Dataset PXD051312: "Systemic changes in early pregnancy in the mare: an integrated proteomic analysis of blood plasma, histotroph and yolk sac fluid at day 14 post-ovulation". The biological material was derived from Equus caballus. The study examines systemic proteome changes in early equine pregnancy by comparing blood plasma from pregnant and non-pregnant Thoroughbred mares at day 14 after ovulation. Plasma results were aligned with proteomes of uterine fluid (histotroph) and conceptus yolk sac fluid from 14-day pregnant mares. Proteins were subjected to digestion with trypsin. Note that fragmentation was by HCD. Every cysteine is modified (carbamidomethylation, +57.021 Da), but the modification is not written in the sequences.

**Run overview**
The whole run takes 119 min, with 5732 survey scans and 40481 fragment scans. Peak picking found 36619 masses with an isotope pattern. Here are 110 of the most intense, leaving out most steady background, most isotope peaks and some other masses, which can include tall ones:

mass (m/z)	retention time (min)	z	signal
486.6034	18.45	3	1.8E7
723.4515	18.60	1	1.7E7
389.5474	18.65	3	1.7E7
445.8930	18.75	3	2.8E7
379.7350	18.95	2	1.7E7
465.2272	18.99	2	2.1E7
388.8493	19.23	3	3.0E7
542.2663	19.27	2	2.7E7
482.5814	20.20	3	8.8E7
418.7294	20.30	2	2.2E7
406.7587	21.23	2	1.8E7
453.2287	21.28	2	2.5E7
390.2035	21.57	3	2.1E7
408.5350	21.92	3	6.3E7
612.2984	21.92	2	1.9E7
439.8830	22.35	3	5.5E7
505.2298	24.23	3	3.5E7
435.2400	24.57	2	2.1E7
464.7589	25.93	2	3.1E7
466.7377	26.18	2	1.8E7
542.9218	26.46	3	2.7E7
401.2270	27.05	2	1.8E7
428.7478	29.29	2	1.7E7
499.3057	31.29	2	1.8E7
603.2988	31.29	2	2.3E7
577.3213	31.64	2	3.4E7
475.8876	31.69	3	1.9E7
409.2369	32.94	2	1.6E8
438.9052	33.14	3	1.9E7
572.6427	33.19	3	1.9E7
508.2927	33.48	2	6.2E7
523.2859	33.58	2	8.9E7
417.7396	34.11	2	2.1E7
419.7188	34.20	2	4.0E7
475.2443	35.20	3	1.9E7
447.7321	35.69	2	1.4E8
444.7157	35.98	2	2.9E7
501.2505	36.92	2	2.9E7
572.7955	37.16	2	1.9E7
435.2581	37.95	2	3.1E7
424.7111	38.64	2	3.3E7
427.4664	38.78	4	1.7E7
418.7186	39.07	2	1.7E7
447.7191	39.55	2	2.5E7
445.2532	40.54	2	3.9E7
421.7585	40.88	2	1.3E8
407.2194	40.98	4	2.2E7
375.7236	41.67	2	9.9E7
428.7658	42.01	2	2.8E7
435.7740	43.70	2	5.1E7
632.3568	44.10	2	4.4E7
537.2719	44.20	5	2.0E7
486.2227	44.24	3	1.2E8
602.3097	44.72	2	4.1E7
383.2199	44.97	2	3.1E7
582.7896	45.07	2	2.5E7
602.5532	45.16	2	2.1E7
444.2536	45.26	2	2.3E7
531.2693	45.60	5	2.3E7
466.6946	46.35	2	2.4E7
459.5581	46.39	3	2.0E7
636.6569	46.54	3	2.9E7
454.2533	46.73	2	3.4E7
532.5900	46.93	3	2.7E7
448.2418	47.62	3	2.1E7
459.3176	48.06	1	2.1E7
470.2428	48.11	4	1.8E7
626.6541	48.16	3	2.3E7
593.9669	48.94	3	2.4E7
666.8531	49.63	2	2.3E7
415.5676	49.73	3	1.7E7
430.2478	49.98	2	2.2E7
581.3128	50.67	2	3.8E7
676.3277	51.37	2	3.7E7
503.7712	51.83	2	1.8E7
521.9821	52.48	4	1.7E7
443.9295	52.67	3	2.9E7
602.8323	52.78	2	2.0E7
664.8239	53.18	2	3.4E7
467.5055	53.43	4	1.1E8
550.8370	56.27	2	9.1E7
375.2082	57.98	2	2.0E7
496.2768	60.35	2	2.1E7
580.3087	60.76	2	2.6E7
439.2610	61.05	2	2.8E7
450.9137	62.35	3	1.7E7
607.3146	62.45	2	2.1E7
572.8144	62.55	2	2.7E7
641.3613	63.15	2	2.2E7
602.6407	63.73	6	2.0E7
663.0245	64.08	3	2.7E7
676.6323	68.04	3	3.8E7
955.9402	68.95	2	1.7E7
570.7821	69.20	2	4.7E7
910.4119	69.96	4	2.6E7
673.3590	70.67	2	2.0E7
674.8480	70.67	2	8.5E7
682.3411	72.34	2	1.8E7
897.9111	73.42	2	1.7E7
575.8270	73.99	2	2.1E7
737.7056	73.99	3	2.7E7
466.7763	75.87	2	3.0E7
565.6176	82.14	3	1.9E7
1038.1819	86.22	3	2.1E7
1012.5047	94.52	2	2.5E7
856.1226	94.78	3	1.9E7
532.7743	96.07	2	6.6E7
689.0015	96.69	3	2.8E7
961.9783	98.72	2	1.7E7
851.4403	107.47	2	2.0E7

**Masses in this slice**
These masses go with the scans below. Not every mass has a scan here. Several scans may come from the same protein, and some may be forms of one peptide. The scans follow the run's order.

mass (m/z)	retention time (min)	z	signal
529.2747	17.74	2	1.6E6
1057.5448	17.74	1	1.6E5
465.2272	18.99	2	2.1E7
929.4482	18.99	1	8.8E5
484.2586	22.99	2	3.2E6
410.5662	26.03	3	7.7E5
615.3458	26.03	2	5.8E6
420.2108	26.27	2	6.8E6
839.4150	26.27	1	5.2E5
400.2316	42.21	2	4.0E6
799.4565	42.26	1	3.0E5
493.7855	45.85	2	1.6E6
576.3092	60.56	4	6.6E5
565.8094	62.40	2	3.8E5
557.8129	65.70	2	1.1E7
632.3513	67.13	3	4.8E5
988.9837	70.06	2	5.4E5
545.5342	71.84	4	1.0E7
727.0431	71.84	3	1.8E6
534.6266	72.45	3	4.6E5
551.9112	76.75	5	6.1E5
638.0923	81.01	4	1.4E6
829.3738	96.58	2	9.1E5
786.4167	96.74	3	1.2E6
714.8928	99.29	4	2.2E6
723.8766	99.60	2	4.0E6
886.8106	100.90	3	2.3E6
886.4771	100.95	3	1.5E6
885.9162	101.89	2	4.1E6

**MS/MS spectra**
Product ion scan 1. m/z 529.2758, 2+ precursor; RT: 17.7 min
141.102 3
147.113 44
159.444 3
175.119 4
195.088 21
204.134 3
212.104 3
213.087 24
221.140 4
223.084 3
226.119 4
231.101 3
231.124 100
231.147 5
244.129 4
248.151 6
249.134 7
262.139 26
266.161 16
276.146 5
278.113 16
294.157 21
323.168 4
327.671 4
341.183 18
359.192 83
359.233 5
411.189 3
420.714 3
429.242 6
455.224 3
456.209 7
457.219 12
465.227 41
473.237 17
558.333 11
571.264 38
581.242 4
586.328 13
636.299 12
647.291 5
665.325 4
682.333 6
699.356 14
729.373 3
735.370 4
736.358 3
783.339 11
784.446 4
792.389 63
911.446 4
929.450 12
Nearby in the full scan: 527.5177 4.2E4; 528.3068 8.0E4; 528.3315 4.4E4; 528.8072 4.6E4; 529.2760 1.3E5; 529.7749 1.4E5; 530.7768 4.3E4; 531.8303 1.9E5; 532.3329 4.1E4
Ranked matches:
1) KHGVYNPDK - 0.99
From: Malate dehydrogenase (MDH2, F6TYW4)
Interpreted peaks:
mz,ion
147.113,y1 +K
262.139,y2 +D
359.192,y3 +P
473.237,y4 +N
636.299,y5 +Y
735.370,y6 +V
792.389,y7 +G
929.450,y8 +H
465.227,y8++
266.161,b2 +KH
699.356,b6
911.446,b8 +PD
244.129,y2-H2O
341.183,y3-H2O
455.224,y4-H2O
456.209,y4-NH3
248.151,b2-H2O
249.134,b2-NH3
682.333,b6-NH3
195.088,internal-HG
212.104,internal-NP
213.087,internal-PD
278.113,internal-YN
294.157,internal-HGV
457.219,internal-HGVY

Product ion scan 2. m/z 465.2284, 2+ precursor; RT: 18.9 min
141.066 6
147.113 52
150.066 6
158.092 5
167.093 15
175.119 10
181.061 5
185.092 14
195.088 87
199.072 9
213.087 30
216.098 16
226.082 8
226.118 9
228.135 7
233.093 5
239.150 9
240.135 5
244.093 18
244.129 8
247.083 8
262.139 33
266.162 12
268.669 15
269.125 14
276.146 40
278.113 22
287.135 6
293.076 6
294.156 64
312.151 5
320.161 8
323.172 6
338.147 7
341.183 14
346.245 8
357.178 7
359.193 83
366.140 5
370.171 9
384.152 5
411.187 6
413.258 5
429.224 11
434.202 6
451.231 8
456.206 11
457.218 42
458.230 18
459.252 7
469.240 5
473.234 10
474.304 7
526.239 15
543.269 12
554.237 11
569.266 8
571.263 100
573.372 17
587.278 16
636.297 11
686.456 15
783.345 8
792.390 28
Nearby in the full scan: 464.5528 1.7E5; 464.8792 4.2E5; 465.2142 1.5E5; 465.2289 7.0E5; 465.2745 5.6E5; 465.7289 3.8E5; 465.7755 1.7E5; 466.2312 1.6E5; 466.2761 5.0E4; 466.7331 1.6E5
Compared with scan 1, this peptide measures about 128.09 Da lighter. Recurring here: scan 1's y1, y2, y3, y4, y5 and y7. Moved by the same mass: that scan's b6 to 571.263 (b5 here), b8 to 783.345 (b7 here).
Ranked matches:
1) HGVYNPDK - 0.99
From: Malate dehydrogenase (MDH2, F6TYW4)
Interpreted peaks:
mz,ion
147.113,y1 +K
262.139,y2 +D
359.193,y3 +P
473.234,y4 +N
636.297,y5 +Y
792.390,y7 +GV
195.088,b2 +HG
294.156,b3 +V
457.218,b4 +Y
571.263,b5 +N
783.345,b7 +PD
244.129,y2-H2O
341.183,y3-H2O
456.206,y4-NH3
276.146,b3-H2O
554.237,b5-NH3
167.093,a2
266.162,a3
429.224,a4
543.269,a5
185.092,internal-PD-CO
213.087,internal-PD
278.113,internal-YN
320.161,internal-GVY
434.202,internal-GVYN

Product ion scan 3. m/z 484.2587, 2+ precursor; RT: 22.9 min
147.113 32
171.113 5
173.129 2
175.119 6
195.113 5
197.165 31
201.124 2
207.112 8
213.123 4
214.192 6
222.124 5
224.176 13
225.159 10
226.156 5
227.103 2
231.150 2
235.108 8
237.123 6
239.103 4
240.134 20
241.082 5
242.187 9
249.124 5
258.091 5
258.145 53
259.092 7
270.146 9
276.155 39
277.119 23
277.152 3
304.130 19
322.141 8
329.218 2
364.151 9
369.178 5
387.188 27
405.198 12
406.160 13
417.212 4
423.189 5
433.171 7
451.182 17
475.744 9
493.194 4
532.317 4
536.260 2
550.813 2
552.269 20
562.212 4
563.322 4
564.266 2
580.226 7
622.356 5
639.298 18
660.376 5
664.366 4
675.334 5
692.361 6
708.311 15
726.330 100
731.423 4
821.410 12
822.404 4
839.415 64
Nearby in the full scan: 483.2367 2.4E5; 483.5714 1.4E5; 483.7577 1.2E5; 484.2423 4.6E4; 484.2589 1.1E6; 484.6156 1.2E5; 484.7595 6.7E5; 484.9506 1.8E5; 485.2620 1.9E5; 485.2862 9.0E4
Ranked matches:
1) KLSSFEEK - 0.99
From: Malate dehydrogenase (MDH2, F6TYW4)
Interpreted peaks:
mz,ion
147.113,y1 +K
276.155,y2 +E
405.198,y3 +E
552.269,y4 +F
639.298,y5 +S
726.330,y6 +S
839.415,y7 +L
242.187,b2 +KL
329.218,b3 +S
563.322,b5 +SF
692.361,b6 +E
821.410,b7 +E
258.145,y2-H2O
387.188,y3-H2O
224.176,b2-H2O
225.159,b2-NH3
675.334,b6-NH3
214.192,a2
664.366,a6
475.744,p-NH3++
173.129,internal-LS-CO
201.124,internal-LS
207.112,internal-SF-CO
235.108,internal-SF
241.082,internal-EE-H2O
249.124,internal-FE-CO
259.092,internal-EE
277.119,internal-FE
304.130,internal-SSF-H2O
322.141,internal-SSF
364.151,internal-SFE
406.160,internal-FEE
451.182,internal-SSFE
493.194,internal-SFEE

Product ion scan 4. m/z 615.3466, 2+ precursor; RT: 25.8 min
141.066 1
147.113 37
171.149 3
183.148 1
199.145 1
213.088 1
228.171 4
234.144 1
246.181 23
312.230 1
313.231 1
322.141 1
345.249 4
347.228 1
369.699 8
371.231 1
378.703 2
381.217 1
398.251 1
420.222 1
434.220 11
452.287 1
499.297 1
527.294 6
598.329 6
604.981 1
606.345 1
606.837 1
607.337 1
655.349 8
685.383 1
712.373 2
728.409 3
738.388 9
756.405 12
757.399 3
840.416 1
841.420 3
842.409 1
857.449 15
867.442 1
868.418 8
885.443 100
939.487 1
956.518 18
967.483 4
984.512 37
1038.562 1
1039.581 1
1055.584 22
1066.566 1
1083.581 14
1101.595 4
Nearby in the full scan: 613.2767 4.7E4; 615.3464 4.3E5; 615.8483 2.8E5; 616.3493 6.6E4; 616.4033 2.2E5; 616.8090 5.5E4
Ranked matches:
1) RIQEAGTEVVK - 0.99
From: Malate dehydrogenase (MDH2, F6TYW4)
Interpreted peaks:
mz,ion
147.113,y1 +K
246.181,y2 +V
345.249,y3 +V
398.251,b3 +RIQ
527.294,b4 +E
598.329,b5 +A
655.349,b6 +G
756.405,b7 +T
378.703,b7++
885.443,b8 +E
984.512,b9 +V
1083.581,b10 +V
228.171,y2-H2O
685.383,y7-H2O
738.388,b7-H2O
369.699,b7-H2O++
868.418,b8-NH3
434.220,b8-H2O++
967.483,b9-NH3
499.297,a4
728.409,a7
857.449,a8
956.518,a9
1055.584,a10
606.345,p-H2O++
606.837,p-NH3++
171.149,internal-VV-CO
199.145,internal-VV
607.337,p-NH3++ iso1

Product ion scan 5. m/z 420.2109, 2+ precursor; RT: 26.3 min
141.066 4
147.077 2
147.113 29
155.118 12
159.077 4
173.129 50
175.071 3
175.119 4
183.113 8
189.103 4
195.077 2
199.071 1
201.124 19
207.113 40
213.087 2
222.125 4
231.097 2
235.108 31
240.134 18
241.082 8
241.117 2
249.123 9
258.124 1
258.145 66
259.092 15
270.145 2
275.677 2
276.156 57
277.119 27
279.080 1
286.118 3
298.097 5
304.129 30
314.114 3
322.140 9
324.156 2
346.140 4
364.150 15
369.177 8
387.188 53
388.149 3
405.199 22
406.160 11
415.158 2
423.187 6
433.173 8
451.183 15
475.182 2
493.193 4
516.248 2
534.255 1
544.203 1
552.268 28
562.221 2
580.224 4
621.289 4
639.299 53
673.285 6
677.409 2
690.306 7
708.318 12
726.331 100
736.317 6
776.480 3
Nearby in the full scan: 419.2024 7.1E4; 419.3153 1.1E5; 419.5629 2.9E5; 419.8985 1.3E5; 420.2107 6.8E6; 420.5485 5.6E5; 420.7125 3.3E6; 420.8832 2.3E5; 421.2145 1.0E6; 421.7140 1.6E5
Compared with scan 3, the neutral mass is about 128.10 Da lighter. Shared peaks include scan 3's y1, y2, y3, y4, y5 and y6. Moved by the same mass: that scan's b3 to 201.124 (b2 here).
Ranked matches:
1) LSSFEEK - 0.99
From: Malate dehydrogenase (MDH2, F6TYW4)
Interpreted peaks:
mz,ion
147.113,y1 +K
276.156,y2 +E
405.199,y3 +E
552.268,y4 +F
639.299,y5 +S
726.331,y6 +S
201.124,b2 +LS
258.145,y2-H2O
387.188,y3-H2O
534.255,y4-H2O
621.289,y5-H2O
708.318,y6-H2O
183.113,b2-H2O
270.145,b3-H2O
173.129,a2
147.077,internal-SS-CO
175.071,internal-SS
207.113,internal-SF-CO
231.097,internal-EE-CO
235.108,internal-SF
241.082,internal-EE-H2O
249.123,internal-FE-CO
259.092,internal-EE
277.119,internal-FE
304.129,internal-SSF-H2O
322.140,internal-SSF
346.140,internal-SFE-H2O
364.150,internal-SFE
388.149,internal-FEE-H2O
406.160,internal-FEE
451.183,internal-SSFE
493.193,internal-SFEE

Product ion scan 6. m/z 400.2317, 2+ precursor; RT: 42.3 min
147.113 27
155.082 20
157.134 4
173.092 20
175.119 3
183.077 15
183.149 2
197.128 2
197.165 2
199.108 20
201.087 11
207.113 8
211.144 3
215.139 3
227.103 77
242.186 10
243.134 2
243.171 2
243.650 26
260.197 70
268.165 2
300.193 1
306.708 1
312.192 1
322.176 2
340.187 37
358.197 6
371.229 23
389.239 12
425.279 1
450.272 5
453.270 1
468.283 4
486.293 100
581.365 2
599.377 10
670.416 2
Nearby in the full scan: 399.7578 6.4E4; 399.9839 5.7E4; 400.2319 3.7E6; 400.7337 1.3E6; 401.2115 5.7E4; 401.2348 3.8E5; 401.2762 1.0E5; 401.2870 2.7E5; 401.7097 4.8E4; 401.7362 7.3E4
Ranked matches:
1) EALPELK - 0.99
From: Malate dehydrogenase (MDH2, F6TYW4)
Interpreted peaks:
mz,ion
147.113,y1 +K
260.197,y2 +L
389.239,y3 +E
486.293,y4 +P
243.650,y4++
599.377,y5 +L
300.193,y5++
670.416,y6 +A
201.087,b2 +EA
242.186,y2-H2O
243.171,y2-NH3
371.229,y3-H2O
468.283,y4-H2O
581.365,y5-H2O
183.077,b2-H2O
173.092,a2
183.149,internal-LP-CO
199.108,internal-PE-CO
211.144,internal-LP
215.139,internal-EL-CO
227.103,internal-PE
243.134,internal-EL
322.176,internal-LPE-H2O
340.187,internal-LPE
453.270,internal-LPEL

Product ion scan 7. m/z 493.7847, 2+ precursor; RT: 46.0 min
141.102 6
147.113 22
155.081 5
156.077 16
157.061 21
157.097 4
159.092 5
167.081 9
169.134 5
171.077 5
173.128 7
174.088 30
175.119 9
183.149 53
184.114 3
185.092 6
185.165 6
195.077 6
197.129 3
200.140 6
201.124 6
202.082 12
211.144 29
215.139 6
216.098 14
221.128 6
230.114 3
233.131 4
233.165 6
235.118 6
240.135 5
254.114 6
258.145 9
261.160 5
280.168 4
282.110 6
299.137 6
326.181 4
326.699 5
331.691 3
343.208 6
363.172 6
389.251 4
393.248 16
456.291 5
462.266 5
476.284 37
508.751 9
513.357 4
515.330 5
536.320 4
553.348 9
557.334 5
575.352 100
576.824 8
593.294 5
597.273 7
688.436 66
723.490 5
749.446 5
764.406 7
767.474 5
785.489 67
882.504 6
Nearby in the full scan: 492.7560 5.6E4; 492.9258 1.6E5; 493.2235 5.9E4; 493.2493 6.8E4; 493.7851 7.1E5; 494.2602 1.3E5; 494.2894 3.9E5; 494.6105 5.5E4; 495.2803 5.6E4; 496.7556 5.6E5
Ranked matches:
1) NSPLVSRLT - 0.99
From: Malate dehydrogenase (MDH2, F6TYW4)
Interpreted peaks:
mz,ion
389.251,y3 +RLT
476.284,y4 +S
575.352,y5 +V
688.436,y6 +L
785.489,y7 +P
393.248,y7++
202.082,b2 +NS
299.137,b3 +P
215.139,y2-H2O
767.474,y7-H2O
282.110,b3-NH3
174.088,a2
157.097,internal-SP-CO
167.081,internal-SP-H2O
183.149,internal-PL-CO
185.092,internal-SP
211.144,internal-PL
343.208,internal-VSR
456.291,internal-LVSR
553.348,internal-PLVSR

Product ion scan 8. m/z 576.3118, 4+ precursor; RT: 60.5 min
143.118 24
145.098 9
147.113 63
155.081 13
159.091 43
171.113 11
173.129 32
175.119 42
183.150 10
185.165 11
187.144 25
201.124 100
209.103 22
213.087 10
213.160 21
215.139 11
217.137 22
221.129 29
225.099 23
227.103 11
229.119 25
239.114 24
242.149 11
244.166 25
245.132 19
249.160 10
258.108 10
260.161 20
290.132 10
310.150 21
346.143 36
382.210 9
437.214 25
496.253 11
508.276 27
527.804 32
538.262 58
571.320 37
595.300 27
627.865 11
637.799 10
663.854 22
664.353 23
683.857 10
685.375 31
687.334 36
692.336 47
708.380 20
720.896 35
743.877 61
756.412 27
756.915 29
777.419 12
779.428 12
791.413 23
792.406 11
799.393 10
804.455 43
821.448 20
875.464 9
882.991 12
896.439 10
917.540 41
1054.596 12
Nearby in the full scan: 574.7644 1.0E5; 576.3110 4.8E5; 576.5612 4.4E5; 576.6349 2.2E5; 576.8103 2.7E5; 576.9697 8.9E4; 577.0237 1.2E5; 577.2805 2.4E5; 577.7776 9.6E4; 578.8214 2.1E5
Ranked matches:
1) DIAHTPGVAADLSHIETRATVK - 0.99
From: Malate dehydrogenase (MDH2, F6TYW4)
Interpreted peaks:
mz,ion
147.113,y1 +K
804.455,y7
917.540,y8 +I
1054.596,y9 +H
527.804,y9++
571.320,y10++ +S
627.865,y11++ +L
685.375,y12++ +D
720.896,y13++ +A
756.412,y14++ +A
882.991,y17++ +PGV
229.119,b2 +DI
437.214,b4 +AH
538.262,b5 +T
692.336,b7 +PG
201.124,a2
143.118,internal-VA-CO
155.081,internal-PG
171.113,internal-VA
209.103,internal-AH
225.099,internal-SH
239.114,internal-HT
242.149,internal-VAA
258.108,internal-AAD
310.150,internal-AHT
756.915,y14++ iso1

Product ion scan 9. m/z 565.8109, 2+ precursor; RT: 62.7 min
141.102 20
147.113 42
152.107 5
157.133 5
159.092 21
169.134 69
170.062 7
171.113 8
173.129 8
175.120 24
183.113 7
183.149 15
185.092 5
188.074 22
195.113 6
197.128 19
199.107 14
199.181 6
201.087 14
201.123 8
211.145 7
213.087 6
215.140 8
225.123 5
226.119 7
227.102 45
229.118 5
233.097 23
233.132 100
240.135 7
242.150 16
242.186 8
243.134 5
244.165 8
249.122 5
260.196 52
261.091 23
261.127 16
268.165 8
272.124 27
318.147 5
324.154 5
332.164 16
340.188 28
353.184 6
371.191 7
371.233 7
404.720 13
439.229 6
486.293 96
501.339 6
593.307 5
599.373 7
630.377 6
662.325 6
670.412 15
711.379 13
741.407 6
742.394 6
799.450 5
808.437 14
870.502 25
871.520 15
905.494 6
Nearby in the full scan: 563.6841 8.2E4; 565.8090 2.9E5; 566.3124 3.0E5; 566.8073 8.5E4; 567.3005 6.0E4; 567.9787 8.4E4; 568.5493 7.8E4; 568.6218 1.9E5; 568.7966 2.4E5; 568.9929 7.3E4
Compared with scan 6, the neutral mass is about 331.16 Da heavier. The peaks in common include that scan's y1, y2, y4, y5 and y6.
Ranked matches:
1) M[Oxidation]IAEALPELK - 0.99
From: Malate dehydrogenase (MDH2, F6TYW4)
Interpreted peaks:
mz,ion
147.113,y1 +K
260.196,y2 +L
486.293,y4 +PE
599.373,y5 +L
670.412,y6 +A
799.450,y7 +E
870.502,y8 +A
261.127,b2 +M[Oxidation]I
332.164,b3 +A
242.186,y2-H2O
371.233,y3-H2O
197.128,b2-CH4SO
268.165,b3-CH4SO
233.132,a2
272.124,internal-AEA
340.188,internal-LPE

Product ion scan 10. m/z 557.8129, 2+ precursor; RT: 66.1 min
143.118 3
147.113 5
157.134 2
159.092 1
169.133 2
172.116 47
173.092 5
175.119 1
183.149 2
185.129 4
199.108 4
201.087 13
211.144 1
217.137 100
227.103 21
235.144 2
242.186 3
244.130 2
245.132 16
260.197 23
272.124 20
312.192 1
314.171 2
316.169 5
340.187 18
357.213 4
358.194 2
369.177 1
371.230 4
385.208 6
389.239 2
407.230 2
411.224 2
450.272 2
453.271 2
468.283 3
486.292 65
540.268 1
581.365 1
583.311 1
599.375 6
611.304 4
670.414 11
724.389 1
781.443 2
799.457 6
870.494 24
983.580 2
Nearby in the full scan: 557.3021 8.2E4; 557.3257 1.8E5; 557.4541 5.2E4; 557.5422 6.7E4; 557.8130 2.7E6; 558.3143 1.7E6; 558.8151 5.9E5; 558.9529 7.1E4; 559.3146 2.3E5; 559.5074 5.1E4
Compared with scan 9, this peptide measures about 16.00 Da lighter. Recurring here: scan 9's y1, y2, y4, y5, y6, y7 and y8. Moved by the same mass: scan 9's b2 to 245.132, b3 to 316.169.
Ranked matches:
1) MIAEALPELK - 0.99
From: Malate dehydrogenase (MDH2, F6TYW4)
Interpreted peaks:
mz,ion
147.113,y1 +K
260.197,y2 +L
389.239,y3 +E
486.292,y4 +P
599.375,y5 +L
670.414,y6 +A
799.457,y7 +E
870.494,y8 +A
983.580,y9 +I
245.132,b2 +MI
316.169,b3 +A
242.186,y2-H2O
371.230,y3-H2O
468.283,y4-H2O
581.365,y5-H2O
781.443,y7-H2O
217.137,a2
157.134,internal-IA-CO
173.092,internal-AE-CO
183.149,internal-LP-CO
185.129,internal-IA
199.108,internal-PE-CO
201.087,internal-AE
211.144,internal-LP
227.103,internal-PE
272.124,internal-AEA
314.171,internal-IAE
340.187,internal-LPE
385.208,internal-IAEA
411.224,internal-EALP
453.271,internal-LPEL

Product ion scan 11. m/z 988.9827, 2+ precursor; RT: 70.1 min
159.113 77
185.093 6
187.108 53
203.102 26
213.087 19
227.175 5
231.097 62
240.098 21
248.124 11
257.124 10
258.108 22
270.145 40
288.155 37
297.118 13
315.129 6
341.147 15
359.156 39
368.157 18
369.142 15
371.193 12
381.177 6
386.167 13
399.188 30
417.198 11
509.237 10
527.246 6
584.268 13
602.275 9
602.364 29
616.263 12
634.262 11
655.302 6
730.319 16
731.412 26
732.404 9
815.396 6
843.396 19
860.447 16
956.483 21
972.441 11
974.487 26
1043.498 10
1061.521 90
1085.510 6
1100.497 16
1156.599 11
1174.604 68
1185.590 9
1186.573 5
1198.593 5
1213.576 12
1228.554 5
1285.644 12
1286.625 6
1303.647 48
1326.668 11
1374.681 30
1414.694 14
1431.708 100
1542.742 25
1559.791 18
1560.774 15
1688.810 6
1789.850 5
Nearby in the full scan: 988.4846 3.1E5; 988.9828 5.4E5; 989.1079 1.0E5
Ranked matches: unidentified

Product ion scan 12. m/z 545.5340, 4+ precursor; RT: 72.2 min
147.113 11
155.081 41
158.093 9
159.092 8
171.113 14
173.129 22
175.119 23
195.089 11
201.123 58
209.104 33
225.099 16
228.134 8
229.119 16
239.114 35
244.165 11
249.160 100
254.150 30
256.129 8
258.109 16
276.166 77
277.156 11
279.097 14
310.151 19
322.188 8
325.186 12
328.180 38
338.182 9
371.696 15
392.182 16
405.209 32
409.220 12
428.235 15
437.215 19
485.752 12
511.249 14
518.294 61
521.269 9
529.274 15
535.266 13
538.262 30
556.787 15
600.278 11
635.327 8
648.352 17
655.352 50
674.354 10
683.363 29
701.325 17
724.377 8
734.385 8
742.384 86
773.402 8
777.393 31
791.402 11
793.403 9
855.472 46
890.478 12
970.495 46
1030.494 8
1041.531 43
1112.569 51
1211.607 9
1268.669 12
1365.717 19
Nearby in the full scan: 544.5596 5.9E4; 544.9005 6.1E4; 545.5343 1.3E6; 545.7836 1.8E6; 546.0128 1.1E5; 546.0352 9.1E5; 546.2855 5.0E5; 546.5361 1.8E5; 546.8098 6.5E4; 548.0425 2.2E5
Ranked matches:
1) LYDIAHTPGVAADLSHIETR - 0.99
From: Malate dehydrogenase (MDH2, F6TYW4)
Interpreted peaks:
mz,ion
175.119,y1 +R
276.166,y2 +T
405.209,y3 +E
518.294,y4 +I
655.352,y5 +H
328.180,y5++
742.384,y6 +S
371.696,y6++
855.472,y7 +L
428.235,y7++
970.495,y8 +D
485.752,y8++
1041.531,y9 +A
521.269,y9++
1112.569,y10 +A
556.787,y10++
1268.669,y12 +GV
1365.717,y13 +P
683.363,y13++
277.156,b2 +LY
392.182,b3 +D
635.327,b18+++
158.093,y1-NH3
724.377,y6-H2O
674.354,y13-H2O++
793.403,y15-H2O++
249.160,a2
155.081,internal-PG
171.113,internal-VA
173.129,internal-LS-CO
201.123,internal-LS
209.104,internal-AH
225.099,internal-SH
228.134,internal-GVA
229.119,internal-DI
239.114,internal-HT
254.150,internal-PGV
256.129,internal-TPG
258.109,internal-AAD
279.097,internal-YD
310.151,internal-AHT
322.188,internal-IAH
325.186,internal-PGVA
338.182,internal-LSH
437.215,internal-DIAH
511.249,internal-PGVAAD

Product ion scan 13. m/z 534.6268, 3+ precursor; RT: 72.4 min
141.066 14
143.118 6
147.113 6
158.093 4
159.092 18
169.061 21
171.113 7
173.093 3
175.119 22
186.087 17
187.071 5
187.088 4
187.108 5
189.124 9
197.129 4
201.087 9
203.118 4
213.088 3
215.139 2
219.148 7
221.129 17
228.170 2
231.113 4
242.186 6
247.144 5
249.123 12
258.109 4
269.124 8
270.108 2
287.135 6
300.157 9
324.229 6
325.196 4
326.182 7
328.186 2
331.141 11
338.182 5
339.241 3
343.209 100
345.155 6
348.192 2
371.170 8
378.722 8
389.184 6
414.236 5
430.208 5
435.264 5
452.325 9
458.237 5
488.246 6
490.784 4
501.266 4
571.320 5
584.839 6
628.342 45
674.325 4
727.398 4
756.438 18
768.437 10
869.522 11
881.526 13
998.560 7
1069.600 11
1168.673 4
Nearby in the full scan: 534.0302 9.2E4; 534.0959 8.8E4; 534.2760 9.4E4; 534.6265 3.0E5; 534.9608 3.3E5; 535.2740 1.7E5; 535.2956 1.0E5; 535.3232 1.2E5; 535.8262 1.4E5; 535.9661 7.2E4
Ranked matches:
1) ANTFVAELKGLDPAR - 0.99
From: Malate dehydrogenase (MDH2, F6TYW4)
Interpreted peaks:
mz,ion
175.119,y1 +R
343.209,y3 +PA
458.237,y4 +D
571.320,y5 +L
628.342,y6 +G
756.438,y7 +K
378.722,y7++
869.522,y8 +L
435.264,y8++
998.560,y9 +E
1069.600,y10 +A
1168.673,y11 +V
584.839,y11++
186.087,b2 +AN
287.135,b3 +T
325.196,y3-H2O
326.182,y3-NH3
490.784,y9-H2O++
169.061,b2-NH3
269.124,b3-H2O
270.108,b3-NH3
158.093,a2
143.118,internal-VA-CO
171.113,internal-VA
173.093,internal-AE-CO
201.087,internal-AE
213.088,internal-DP
219.148,internal-FV-CO
221.129,internal-TF-CO
231.113,internal-TF-H2O
242.186,internal-LK
247.144,internal-FV
249.123,internal-TF
300.157,internal-VAE
348.192,internal-TFV
414.236,internal-KGLD
187.088,b2 iso1

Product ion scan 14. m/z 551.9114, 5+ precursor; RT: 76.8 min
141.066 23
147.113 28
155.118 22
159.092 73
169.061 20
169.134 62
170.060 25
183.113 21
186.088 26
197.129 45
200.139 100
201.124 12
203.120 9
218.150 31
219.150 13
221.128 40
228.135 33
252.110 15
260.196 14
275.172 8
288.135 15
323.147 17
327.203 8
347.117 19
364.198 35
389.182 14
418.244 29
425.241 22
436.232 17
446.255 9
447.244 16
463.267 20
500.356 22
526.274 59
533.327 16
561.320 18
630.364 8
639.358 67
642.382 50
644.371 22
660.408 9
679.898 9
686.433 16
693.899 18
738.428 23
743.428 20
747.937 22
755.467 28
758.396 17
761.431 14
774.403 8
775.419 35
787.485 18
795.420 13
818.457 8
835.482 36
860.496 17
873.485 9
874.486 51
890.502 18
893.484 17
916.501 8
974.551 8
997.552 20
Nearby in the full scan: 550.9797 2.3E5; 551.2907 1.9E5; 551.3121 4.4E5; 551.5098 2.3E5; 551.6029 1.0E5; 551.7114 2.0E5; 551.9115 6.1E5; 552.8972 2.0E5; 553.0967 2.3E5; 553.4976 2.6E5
Ranked matches:
1) ANTFVAELKGLDPARVHVPVIGGHAGK selected as M+2 - 0.90
From: Malate dehydrogenase (MDH2, F6TYW4)
Interpreted peaks:
mz,ion
147.113,y1 +K
275.172,y3 +AG
526.274,y6 +GGH
639.358,y7 +I
738.428,y8 +V
835.482,y9 +P
418.244,y9++
747.937,y15++
890.502,y18++ +GLD
186.088,b2 +AN
743.428,b21+++
818.457,y9-NH3
169.061,b2-NH3
228.135,internal-IGG
252.110,internal-GGH
323.147,internal-GGHA
327.203,internal-VIGG

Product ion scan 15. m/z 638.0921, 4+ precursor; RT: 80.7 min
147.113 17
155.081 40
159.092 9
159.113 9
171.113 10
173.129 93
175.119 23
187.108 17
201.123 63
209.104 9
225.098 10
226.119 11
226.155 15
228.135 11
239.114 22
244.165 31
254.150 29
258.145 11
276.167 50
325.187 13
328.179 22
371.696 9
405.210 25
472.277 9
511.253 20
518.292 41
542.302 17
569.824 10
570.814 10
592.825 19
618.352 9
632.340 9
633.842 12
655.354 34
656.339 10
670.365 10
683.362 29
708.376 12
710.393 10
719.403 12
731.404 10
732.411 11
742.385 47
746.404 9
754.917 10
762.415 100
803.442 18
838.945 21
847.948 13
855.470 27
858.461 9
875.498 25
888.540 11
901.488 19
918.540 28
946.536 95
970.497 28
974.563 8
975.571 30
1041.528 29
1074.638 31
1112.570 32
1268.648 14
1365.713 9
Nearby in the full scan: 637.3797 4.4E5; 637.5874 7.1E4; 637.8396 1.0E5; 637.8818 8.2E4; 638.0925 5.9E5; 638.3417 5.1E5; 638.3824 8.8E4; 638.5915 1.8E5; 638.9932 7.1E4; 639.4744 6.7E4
Compared with scan 12, this peptide measures about 370.23 Da heavier. Recurring here: that scan's y6, y6++, y7, y8, y9, y10, y13 and y13++. Moved by the same mass: that scan's b3 to 762.415 (b6 here).
Ranked matches:
1) RLTLYDIAHTPGVAADLSHIETR - 0.99
From: Malate dehydrogenase (MDH2, F6TYW4)
Interpreted peaks:
mz,ion
175.119,y1 +R
276.167,y2 +T
405.210,y3 +E
518.292,y4 +I
655.354,y5 +H
328.179,y5++
742.385,y6 +S
371.696,y6++
855.470,y7 +L
970.497,y8 +D
1041.528,y9 +A
1112.570,y10 +A
1365.713,y13 +PGV
683.362,y13++
762.415,b6
875.498,b7 +I
946.536,b8 +A
542.302,b9++ +H
592.825,b10++ +T
719.403,b13++ +PGV
754.917,b14++ +A
847.948,b16++ +AD
632.340,b18+++ +LS
710.393,b13-H2O++
746.404,b14-NH3++
838.945,b16-H2O++
918.540,a8
633.842,p-NH3++++
155.081,internal-PG
171.113,internal-VA
173.129,internal-LS-CO
201.123,internal-LS
209.104,internal-AH
225.098,internal-SH
228.135,internal-GVA
239.114,internal-HT
254.150,internal-PGV
325.187,internal-PGVA
511.253,internal-PGVAAD

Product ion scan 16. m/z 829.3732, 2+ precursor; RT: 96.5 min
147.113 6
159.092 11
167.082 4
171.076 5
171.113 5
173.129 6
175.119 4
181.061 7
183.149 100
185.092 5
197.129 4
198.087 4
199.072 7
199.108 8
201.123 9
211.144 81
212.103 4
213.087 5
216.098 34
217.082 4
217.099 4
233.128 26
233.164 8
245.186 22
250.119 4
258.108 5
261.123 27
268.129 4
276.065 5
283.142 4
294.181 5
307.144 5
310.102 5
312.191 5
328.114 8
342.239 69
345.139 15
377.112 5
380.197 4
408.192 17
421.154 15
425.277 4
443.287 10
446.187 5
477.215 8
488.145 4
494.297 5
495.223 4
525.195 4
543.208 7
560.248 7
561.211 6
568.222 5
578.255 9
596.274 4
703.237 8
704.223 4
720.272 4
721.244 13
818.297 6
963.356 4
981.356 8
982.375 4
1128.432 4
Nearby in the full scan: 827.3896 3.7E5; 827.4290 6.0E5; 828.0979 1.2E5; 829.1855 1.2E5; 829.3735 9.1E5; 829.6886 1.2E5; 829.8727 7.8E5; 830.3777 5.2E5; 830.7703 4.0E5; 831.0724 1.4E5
Ranked matches:
1) SQETDCPYFSTPLL - 0.99
From: Malate dehydrogenase (MDH2, F6TYW4)
Interpreted peaks:
mz,ion
245.186,y2 +LL
342.239,y3 +P
443.287,y4 +T
216.098,b2 +SQ
345.139,b3 +E
446.187,b4 +T
561.211,b5 +D
721.244,b6 +C
818.297,b7 +P
981.356,b8 +Y
1128.432,b9 +F
425.277,y4-H2O
198.087,b2-H2O
199.072,b2-NH3
328.114,b3-NH3
543.208,b5-H2O
703.237,b6-H2O
704.223,b6-NH3
963.356,b8-H2O
294.181,internal-TPL-H2O
312.191,internal-TPL
377.112,internal-TDC
408.192,internal-PYF
421.154,internal-CPY
495.223,internal-PYFS
568.222,internal-CPYF
596.274,internal-PYFST

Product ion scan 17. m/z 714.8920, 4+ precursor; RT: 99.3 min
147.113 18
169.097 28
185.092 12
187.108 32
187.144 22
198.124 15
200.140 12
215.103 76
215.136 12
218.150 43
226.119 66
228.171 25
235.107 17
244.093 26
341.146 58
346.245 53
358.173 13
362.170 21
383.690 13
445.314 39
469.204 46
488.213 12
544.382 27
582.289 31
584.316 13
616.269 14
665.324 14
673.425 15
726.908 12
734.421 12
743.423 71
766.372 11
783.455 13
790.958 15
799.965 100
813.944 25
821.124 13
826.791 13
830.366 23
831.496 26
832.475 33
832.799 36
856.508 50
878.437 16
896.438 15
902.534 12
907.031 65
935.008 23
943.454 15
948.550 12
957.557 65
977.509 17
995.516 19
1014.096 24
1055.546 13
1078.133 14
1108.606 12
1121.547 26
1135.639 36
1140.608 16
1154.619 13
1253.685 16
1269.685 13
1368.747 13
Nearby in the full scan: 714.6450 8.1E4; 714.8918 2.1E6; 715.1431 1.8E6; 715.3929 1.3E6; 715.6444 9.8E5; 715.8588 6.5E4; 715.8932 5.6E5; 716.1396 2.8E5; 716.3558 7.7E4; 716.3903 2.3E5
Ranked matches:
1) VDFPQDQLTTLIGRIQEAGTEVVKAK - 0.99
From: Malate dehydrogenase (MDH2, F6TYW4)
Interpreted peaks:
mz,ion
147.113,y1 +K
218.150,y2 +A
346.245,y3 +K
445.314,y4 +V
544.382,y5 +V
673.425,y6 +E
831.496,y8 +GT
902.534,y9 +A
743.423,y14++
799.965,y15++ +I
856.508,y16++ +L
907.031,y17++ +T
957.557,y18++ +T
1014.096,y19++ +L
1078.133,y20++ +Q
1135.639,y21++ +D
215.103,b2 +VD
362.170,b3 +F
830.366,b7
943.454,b8 +L
200.140,y2-H2O
734.421,y14-H2O++
790.958,y15-H2O++
948.550,y18-H2O++
187.108,a2
198.124,internal-PQ-CO
226.119,internal-PQ
228.171,internal-VK
244.093,internal-QD
341.146,internal-PQD
469.204,internal-PQDQ
488.213,internal-DFPQ
582.289,internal-PQDQL

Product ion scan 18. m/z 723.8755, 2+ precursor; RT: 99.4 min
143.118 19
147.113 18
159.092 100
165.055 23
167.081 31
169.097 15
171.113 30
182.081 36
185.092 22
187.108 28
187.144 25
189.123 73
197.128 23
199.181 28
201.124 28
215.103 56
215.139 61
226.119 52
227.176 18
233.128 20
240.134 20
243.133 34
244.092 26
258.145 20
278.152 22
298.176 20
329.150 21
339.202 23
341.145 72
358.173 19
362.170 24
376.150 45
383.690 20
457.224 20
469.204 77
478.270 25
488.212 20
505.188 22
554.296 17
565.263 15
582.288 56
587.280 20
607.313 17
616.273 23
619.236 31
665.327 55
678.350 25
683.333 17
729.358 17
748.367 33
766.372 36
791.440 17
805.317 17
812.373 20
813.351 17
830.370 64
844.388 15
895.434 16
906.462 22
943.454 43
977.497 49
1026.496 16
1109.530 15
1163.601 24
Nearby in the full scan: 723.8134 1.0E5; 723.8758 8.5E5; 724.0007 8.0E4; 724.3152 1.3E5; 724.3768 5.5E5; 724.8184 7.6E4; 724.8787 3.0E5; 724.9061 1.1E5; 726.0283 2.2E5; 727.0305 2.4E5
Relative to scan 17, this peptide measures about 1409.80 Da lighter. Shared peaks include scan 17's b2, b3, b7 and b8.
Ranked matches:
1) VDFPQDQLTTLIG - 0.99
From: Malate dehydrogenase (MDH2, F6TYW4)
Interpreted peaks:
mz,ion
189.123,y2 +IG
215.103,b2 +VD
362.170,b3 +F
587.280,b5 +PQ
830.370,b7 +DQ
943.454,b8 +L
171.113,y2-H2O
1026.496,b9-H2O
187.108,a2

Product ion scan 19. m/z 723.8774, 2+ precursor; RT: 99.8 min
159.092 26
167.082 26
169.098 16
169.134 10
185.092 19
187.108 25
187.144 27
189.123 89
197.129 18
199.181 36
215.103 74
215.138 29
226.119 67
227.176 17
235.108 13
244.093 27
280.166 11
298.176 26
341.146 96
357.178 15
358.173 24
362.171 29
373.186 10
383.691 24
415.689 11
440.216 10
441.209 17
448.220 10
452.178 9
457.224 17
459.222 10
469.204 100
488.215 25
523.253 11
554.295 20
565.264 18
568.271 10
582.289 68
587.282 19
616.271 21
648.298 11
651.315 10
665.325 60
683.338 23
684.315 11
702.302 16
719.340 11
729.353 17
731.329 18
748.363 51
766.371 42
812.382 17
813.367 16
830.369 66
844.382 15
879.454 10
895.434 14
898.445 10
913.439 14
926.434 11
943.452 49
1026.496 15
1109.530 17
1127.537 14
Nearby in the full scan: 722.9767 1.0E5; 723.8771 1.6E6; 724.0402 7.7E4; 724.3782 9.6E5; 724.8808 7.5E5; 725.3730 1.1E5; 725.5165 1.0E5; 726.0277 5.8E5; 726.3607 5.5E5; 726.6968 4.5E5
Same precursor as scan 18 and at about the same time. Shared peaks include scan 18's b2, b3, b5, b7, b8 and y2.
Ranked matches:
1) VDFPQDQLTTLIG - 0.99
From: Malate dehydrogenase (MDH2, F6TYW4)
Interpreted peaks:
mz,ion
189.123,y2 +IG
215.103,b2 +VD
362.171,b3 +F
459.222,b4 +P
587.282,b5 +Q
702.302,b6 +D
830.369,b7 +Q
943.452,b8 +L
441.209,b4-H2O
1026.496,b9-H2O
1127.537,b10-H2O
187.108,a2
341.146,internal-PQD
357.178,internal-DQL
373.186,internal-FPQ
469.204,internal-PQDQ
488.215,internal-DFPQ
582.289,internal-PQDQL
683.338,internal-PQDQLT

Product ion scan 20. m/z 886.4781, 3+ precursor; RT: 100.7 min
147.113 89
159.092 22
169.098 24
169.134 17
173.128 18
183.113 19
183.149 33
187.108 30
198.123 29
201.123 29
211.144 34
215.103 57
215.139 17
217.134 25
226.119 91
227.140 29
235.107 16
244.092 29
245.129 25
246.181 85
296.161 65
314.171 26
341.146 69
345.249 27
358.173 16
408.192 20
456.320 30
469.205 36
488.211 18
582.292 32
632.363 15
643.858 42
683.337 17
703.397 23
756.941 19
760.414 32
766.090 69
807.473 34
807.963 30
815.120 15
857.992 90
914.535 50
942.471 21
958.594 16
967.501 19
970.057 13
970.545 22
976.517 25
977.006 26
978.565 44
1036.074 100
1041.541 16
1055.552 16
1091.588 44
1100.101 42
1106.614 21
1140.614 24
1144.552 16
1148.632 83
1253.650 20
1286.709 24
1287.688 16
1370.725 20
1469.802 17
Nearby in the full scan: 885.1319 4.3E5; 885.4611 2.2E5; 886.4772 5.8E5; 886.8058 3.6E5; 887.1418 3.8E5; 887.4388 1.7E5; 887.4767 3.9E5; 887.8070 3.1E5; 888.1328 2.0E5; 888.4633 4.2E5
Against scan 17, the neutral mass is about 199.13 Da lighter. Shared peaks include scan 17's b2 and y1. Moved by the same mass, divided by the ion's charge: that scan's y4 to 246.181 (y2 here), y5 to 345.249 (y3 here), y8 to 632.363 (y6 here), y9 to 703.397 (y7 here), y14++ to 643.858 (y12++ here).
Ranked matches:
1) VDFPQDQLTTLIGRIQEAGTEVVK - 0.99
From: Malate dehydrogenase (MDH2, F6TYW4)
Interpreted peaks:
mz,ion
147.113,y1 +K
246.181,y2 +V
345.249,y3 +V
173.128,y3++
632.363,y6 +GTE
703.397,y7 +A
1286.709,y12
643.858,y12++
756.941,y14++ +LI
807.473,y15++ +T
857.992,y16++ +T
914.535,y17++ +L
978.565,y18++ +Q
1036.074,y19++ +D
1100.101,y20++ +Q
1148.632,y21++ +P
766.090,y21+++
215.103,b2 +VD
970.057,y18-NH3++
1091.588,y20-NH3++
187.108,a2
198.123,internal-PQ-CO
215.139,internal-LT
217.134,internal-FP-CO
226.119,internal-PQ
244.092,internal-QD
245.129,internal-FP
341.146,internal-PQD
469.205,internal-PQDQ
488.211,internal-DFPQ
582.292,internal-PQDQL
683.337,internal-PQDQLT

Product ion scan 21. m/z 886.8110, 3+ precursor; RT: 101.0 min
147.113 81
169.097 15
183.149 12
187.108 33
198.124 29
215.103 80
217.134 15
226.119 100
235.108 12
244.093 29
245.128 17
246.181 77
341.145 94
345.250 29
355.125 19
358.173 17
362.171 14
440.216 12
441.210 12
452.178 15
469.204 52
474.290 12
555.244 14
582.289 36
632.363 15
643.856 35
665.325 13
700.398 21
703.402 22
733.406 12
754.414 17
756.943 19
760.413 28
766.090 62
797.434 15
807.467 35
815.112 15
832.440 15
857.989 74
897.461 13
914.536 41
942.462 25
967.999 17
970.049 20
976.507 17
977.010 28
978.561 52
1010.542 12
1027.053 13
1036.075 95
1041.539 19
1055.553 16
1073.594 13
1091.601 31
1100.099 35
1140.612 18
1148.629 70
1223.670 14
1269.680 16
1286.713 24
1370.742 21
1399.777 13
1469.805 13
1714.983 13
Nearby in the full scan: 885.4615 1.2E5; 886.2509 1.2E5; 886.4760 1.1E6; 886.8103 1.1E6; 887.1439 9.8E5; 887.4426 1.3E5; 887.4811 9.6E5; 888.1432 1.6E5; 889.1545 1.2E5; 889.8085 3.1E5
Ranked matches:
1) VDFPQDQLTTLIGRIQEAGTEVVK selected as M+1 - 0.99
From: Malate dehydrogenase (MDH2, F6TYW4)
Interpreted peaks:
mz,ion
147.113,y1 +K
246.181,y2 +V
345.250,y3 +V
474.290,y4 +E
632.363,y6 +GT
703.402,y7 +A
832.440,y8 +E
1073.594,y10 +IQ
1286.713,y12 +GR
643.856,y12++
1399.777,y13 +I
700.398,y13++
756.943,y14++ +L
807.467,y15++ +T
1714.983,y16 +T
857.989,y16++
914.536,y17++ +L
978.561,y18++ +Q
1036.075,y19++ +D
1100.099,y20++ +Q
1148.629,y21++ +P
766.090,y21+++
815.112,y22+++ +F
215.103,b2 +VD
362.171,b3 +F
1269.680,y12-NH3
970.049,y18-NH3++
1091.601,y20-NH3++
441.210,b4-H2O
187.108,a2
198.124,internal-PQ-CO
217.134,internal-FP-CO
226.119,internal-PQ
244.093,internal-QD
245.128,internal-FP
341.145,internal-PQD
469.204,internal-PQDQ
582.289,internal-PQDQL

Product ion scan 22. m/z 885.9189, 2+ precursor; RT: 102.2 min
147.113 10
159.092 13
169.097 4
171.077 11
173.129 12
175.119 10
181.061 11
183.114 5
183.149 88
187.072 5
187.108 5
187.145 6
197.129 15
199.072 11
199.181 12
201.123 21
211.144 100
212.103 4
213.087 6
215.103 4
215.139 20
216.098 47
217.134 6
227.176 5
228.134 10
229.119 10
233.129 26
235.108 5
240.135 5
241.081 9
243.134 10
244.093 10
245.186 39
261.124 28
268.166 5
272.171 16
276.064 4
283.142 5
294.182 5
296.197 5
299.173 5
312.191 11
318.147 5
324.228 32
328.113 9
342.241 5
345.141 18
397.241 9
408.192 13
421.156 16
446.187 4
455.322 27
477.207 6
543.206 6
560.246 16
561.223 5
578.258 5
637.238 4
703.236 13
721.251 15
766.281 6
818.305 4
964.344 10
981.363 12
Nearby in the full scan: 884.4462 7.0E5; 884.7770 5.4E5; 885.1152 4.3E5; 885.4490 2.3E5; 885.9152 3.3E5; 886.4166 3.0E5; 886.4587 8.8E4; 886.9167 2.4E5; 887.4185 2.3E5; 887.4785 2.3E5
Compared with scan 16, this peptide measures about 113.09 Da heavier. The peaks in common include scan 16's b2, b3, b4, b5, b6, b7, b8 and y2. Shifted by that mass: scan 16's y3 to 455.322 (y4 here).
Ranked matches:
1) SQETDCPYFSTPLLL - 0.99
From: Malate dehydrogenase (MDH2, F6TYW4)
Interpreted peaks:
mz,ion
245.186,y2 +LL
455.322,y4 +PL
216.098,b2 +SQ
345.141,b3 +E
446.187,b4 +T
561.223,b5 +D
721.251,b6 +C
818.305,b7 +P
981.363,b8 +Y
227.176,y2-H2O
199.072,b2-NH3
328.113,b3-NH3
543.206,b5-H2O
703.236,b6-H2O
964.344,b8-NH3
294.182,internal-TPL-H2O
312.191,internal-TPL
324.228,internal-PLL
408.192,internal-PYF
421.156,internal-CPY

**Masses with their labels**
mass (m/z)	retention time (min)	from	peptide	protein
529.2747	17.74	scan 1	KHGVYNPDK	MDH2
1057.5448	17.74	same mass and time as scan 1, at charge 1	KHGVYNPDK	MDH2
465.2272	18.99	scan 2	HGVYNPDK	MDH2
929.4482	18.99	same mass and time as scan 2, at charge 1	HGVYNPDK	MDH2
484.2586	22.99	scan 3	KLSSFEEK	MDH2
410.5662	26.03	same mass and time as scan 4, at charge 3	RIQEAGTEVVK	MDH2
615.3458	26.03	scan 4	RIQEAGTEVVK	MDH2
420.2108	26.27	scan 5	LSSFEEK	MDH2
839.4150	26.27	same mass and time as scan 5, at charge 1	LSSFEEK	MDH2
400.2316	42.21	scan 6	EALPELK	MDH2
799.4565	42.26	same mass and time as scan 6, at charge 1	EALPELK	MDH2
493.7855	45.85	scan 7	NSPLVSRLT	MDH2
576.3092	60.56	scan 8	DIAHTPGVAADLSHIETRATVK	MDH2
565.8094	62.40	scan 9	M[Oxidation]IAEALPELK	MDH2
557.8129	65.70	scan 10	MIAEALPELK	MDH2
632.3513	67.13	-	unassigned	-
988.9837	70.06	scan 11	unassigned	-
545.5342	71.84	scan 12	LYDIAHTPGVAADLSHIETR	MDH2
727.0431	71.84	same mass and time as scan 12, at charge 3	LYDIAHTPGVAADLSHIETR	MDH2
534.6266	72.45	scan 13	ANTFVAELKGLDPAR	MDH2
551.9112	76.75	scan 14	ANTFVAELKGLDPARVHVPVIGGHAGK selected as M+2	MDH2
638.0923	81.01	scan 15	RLTLYDIAHTPGVAADLSHIETR	MDH2
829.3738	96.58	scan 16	SQETDCPYFSTPLL	MDH2
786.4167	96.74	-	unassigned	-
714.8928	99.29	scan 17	VDFPQDQLTTLIGRIQEAGTEVVKAK	MDH2
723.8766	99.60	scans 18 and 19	VDFPQDQLTTLIG	MDH2
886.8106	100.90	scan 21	VDFPQDQLTTLIGRIQEAGTEVVK selected as M+1	MDH2
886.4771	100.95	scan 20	VDFPQDQLTTLIGRIQEAGTEVVK	MDH2
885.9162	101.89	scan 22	SQETDCPYFSTPLLL	MDH2

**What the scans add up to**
- Scans 1, 2, 3, 4, 5, 6, 7, 8, 9, 10, 12, 13, 14, 15, 16, 17, 18, 19, 20, 21 and 22: 18 peptides of Malate dehydrogenase (MDH2, F6TYW4). These scans cover residues 46-78, 157-165, 177-203, 216-241, 280-294 and 307-324 of its 338 residues.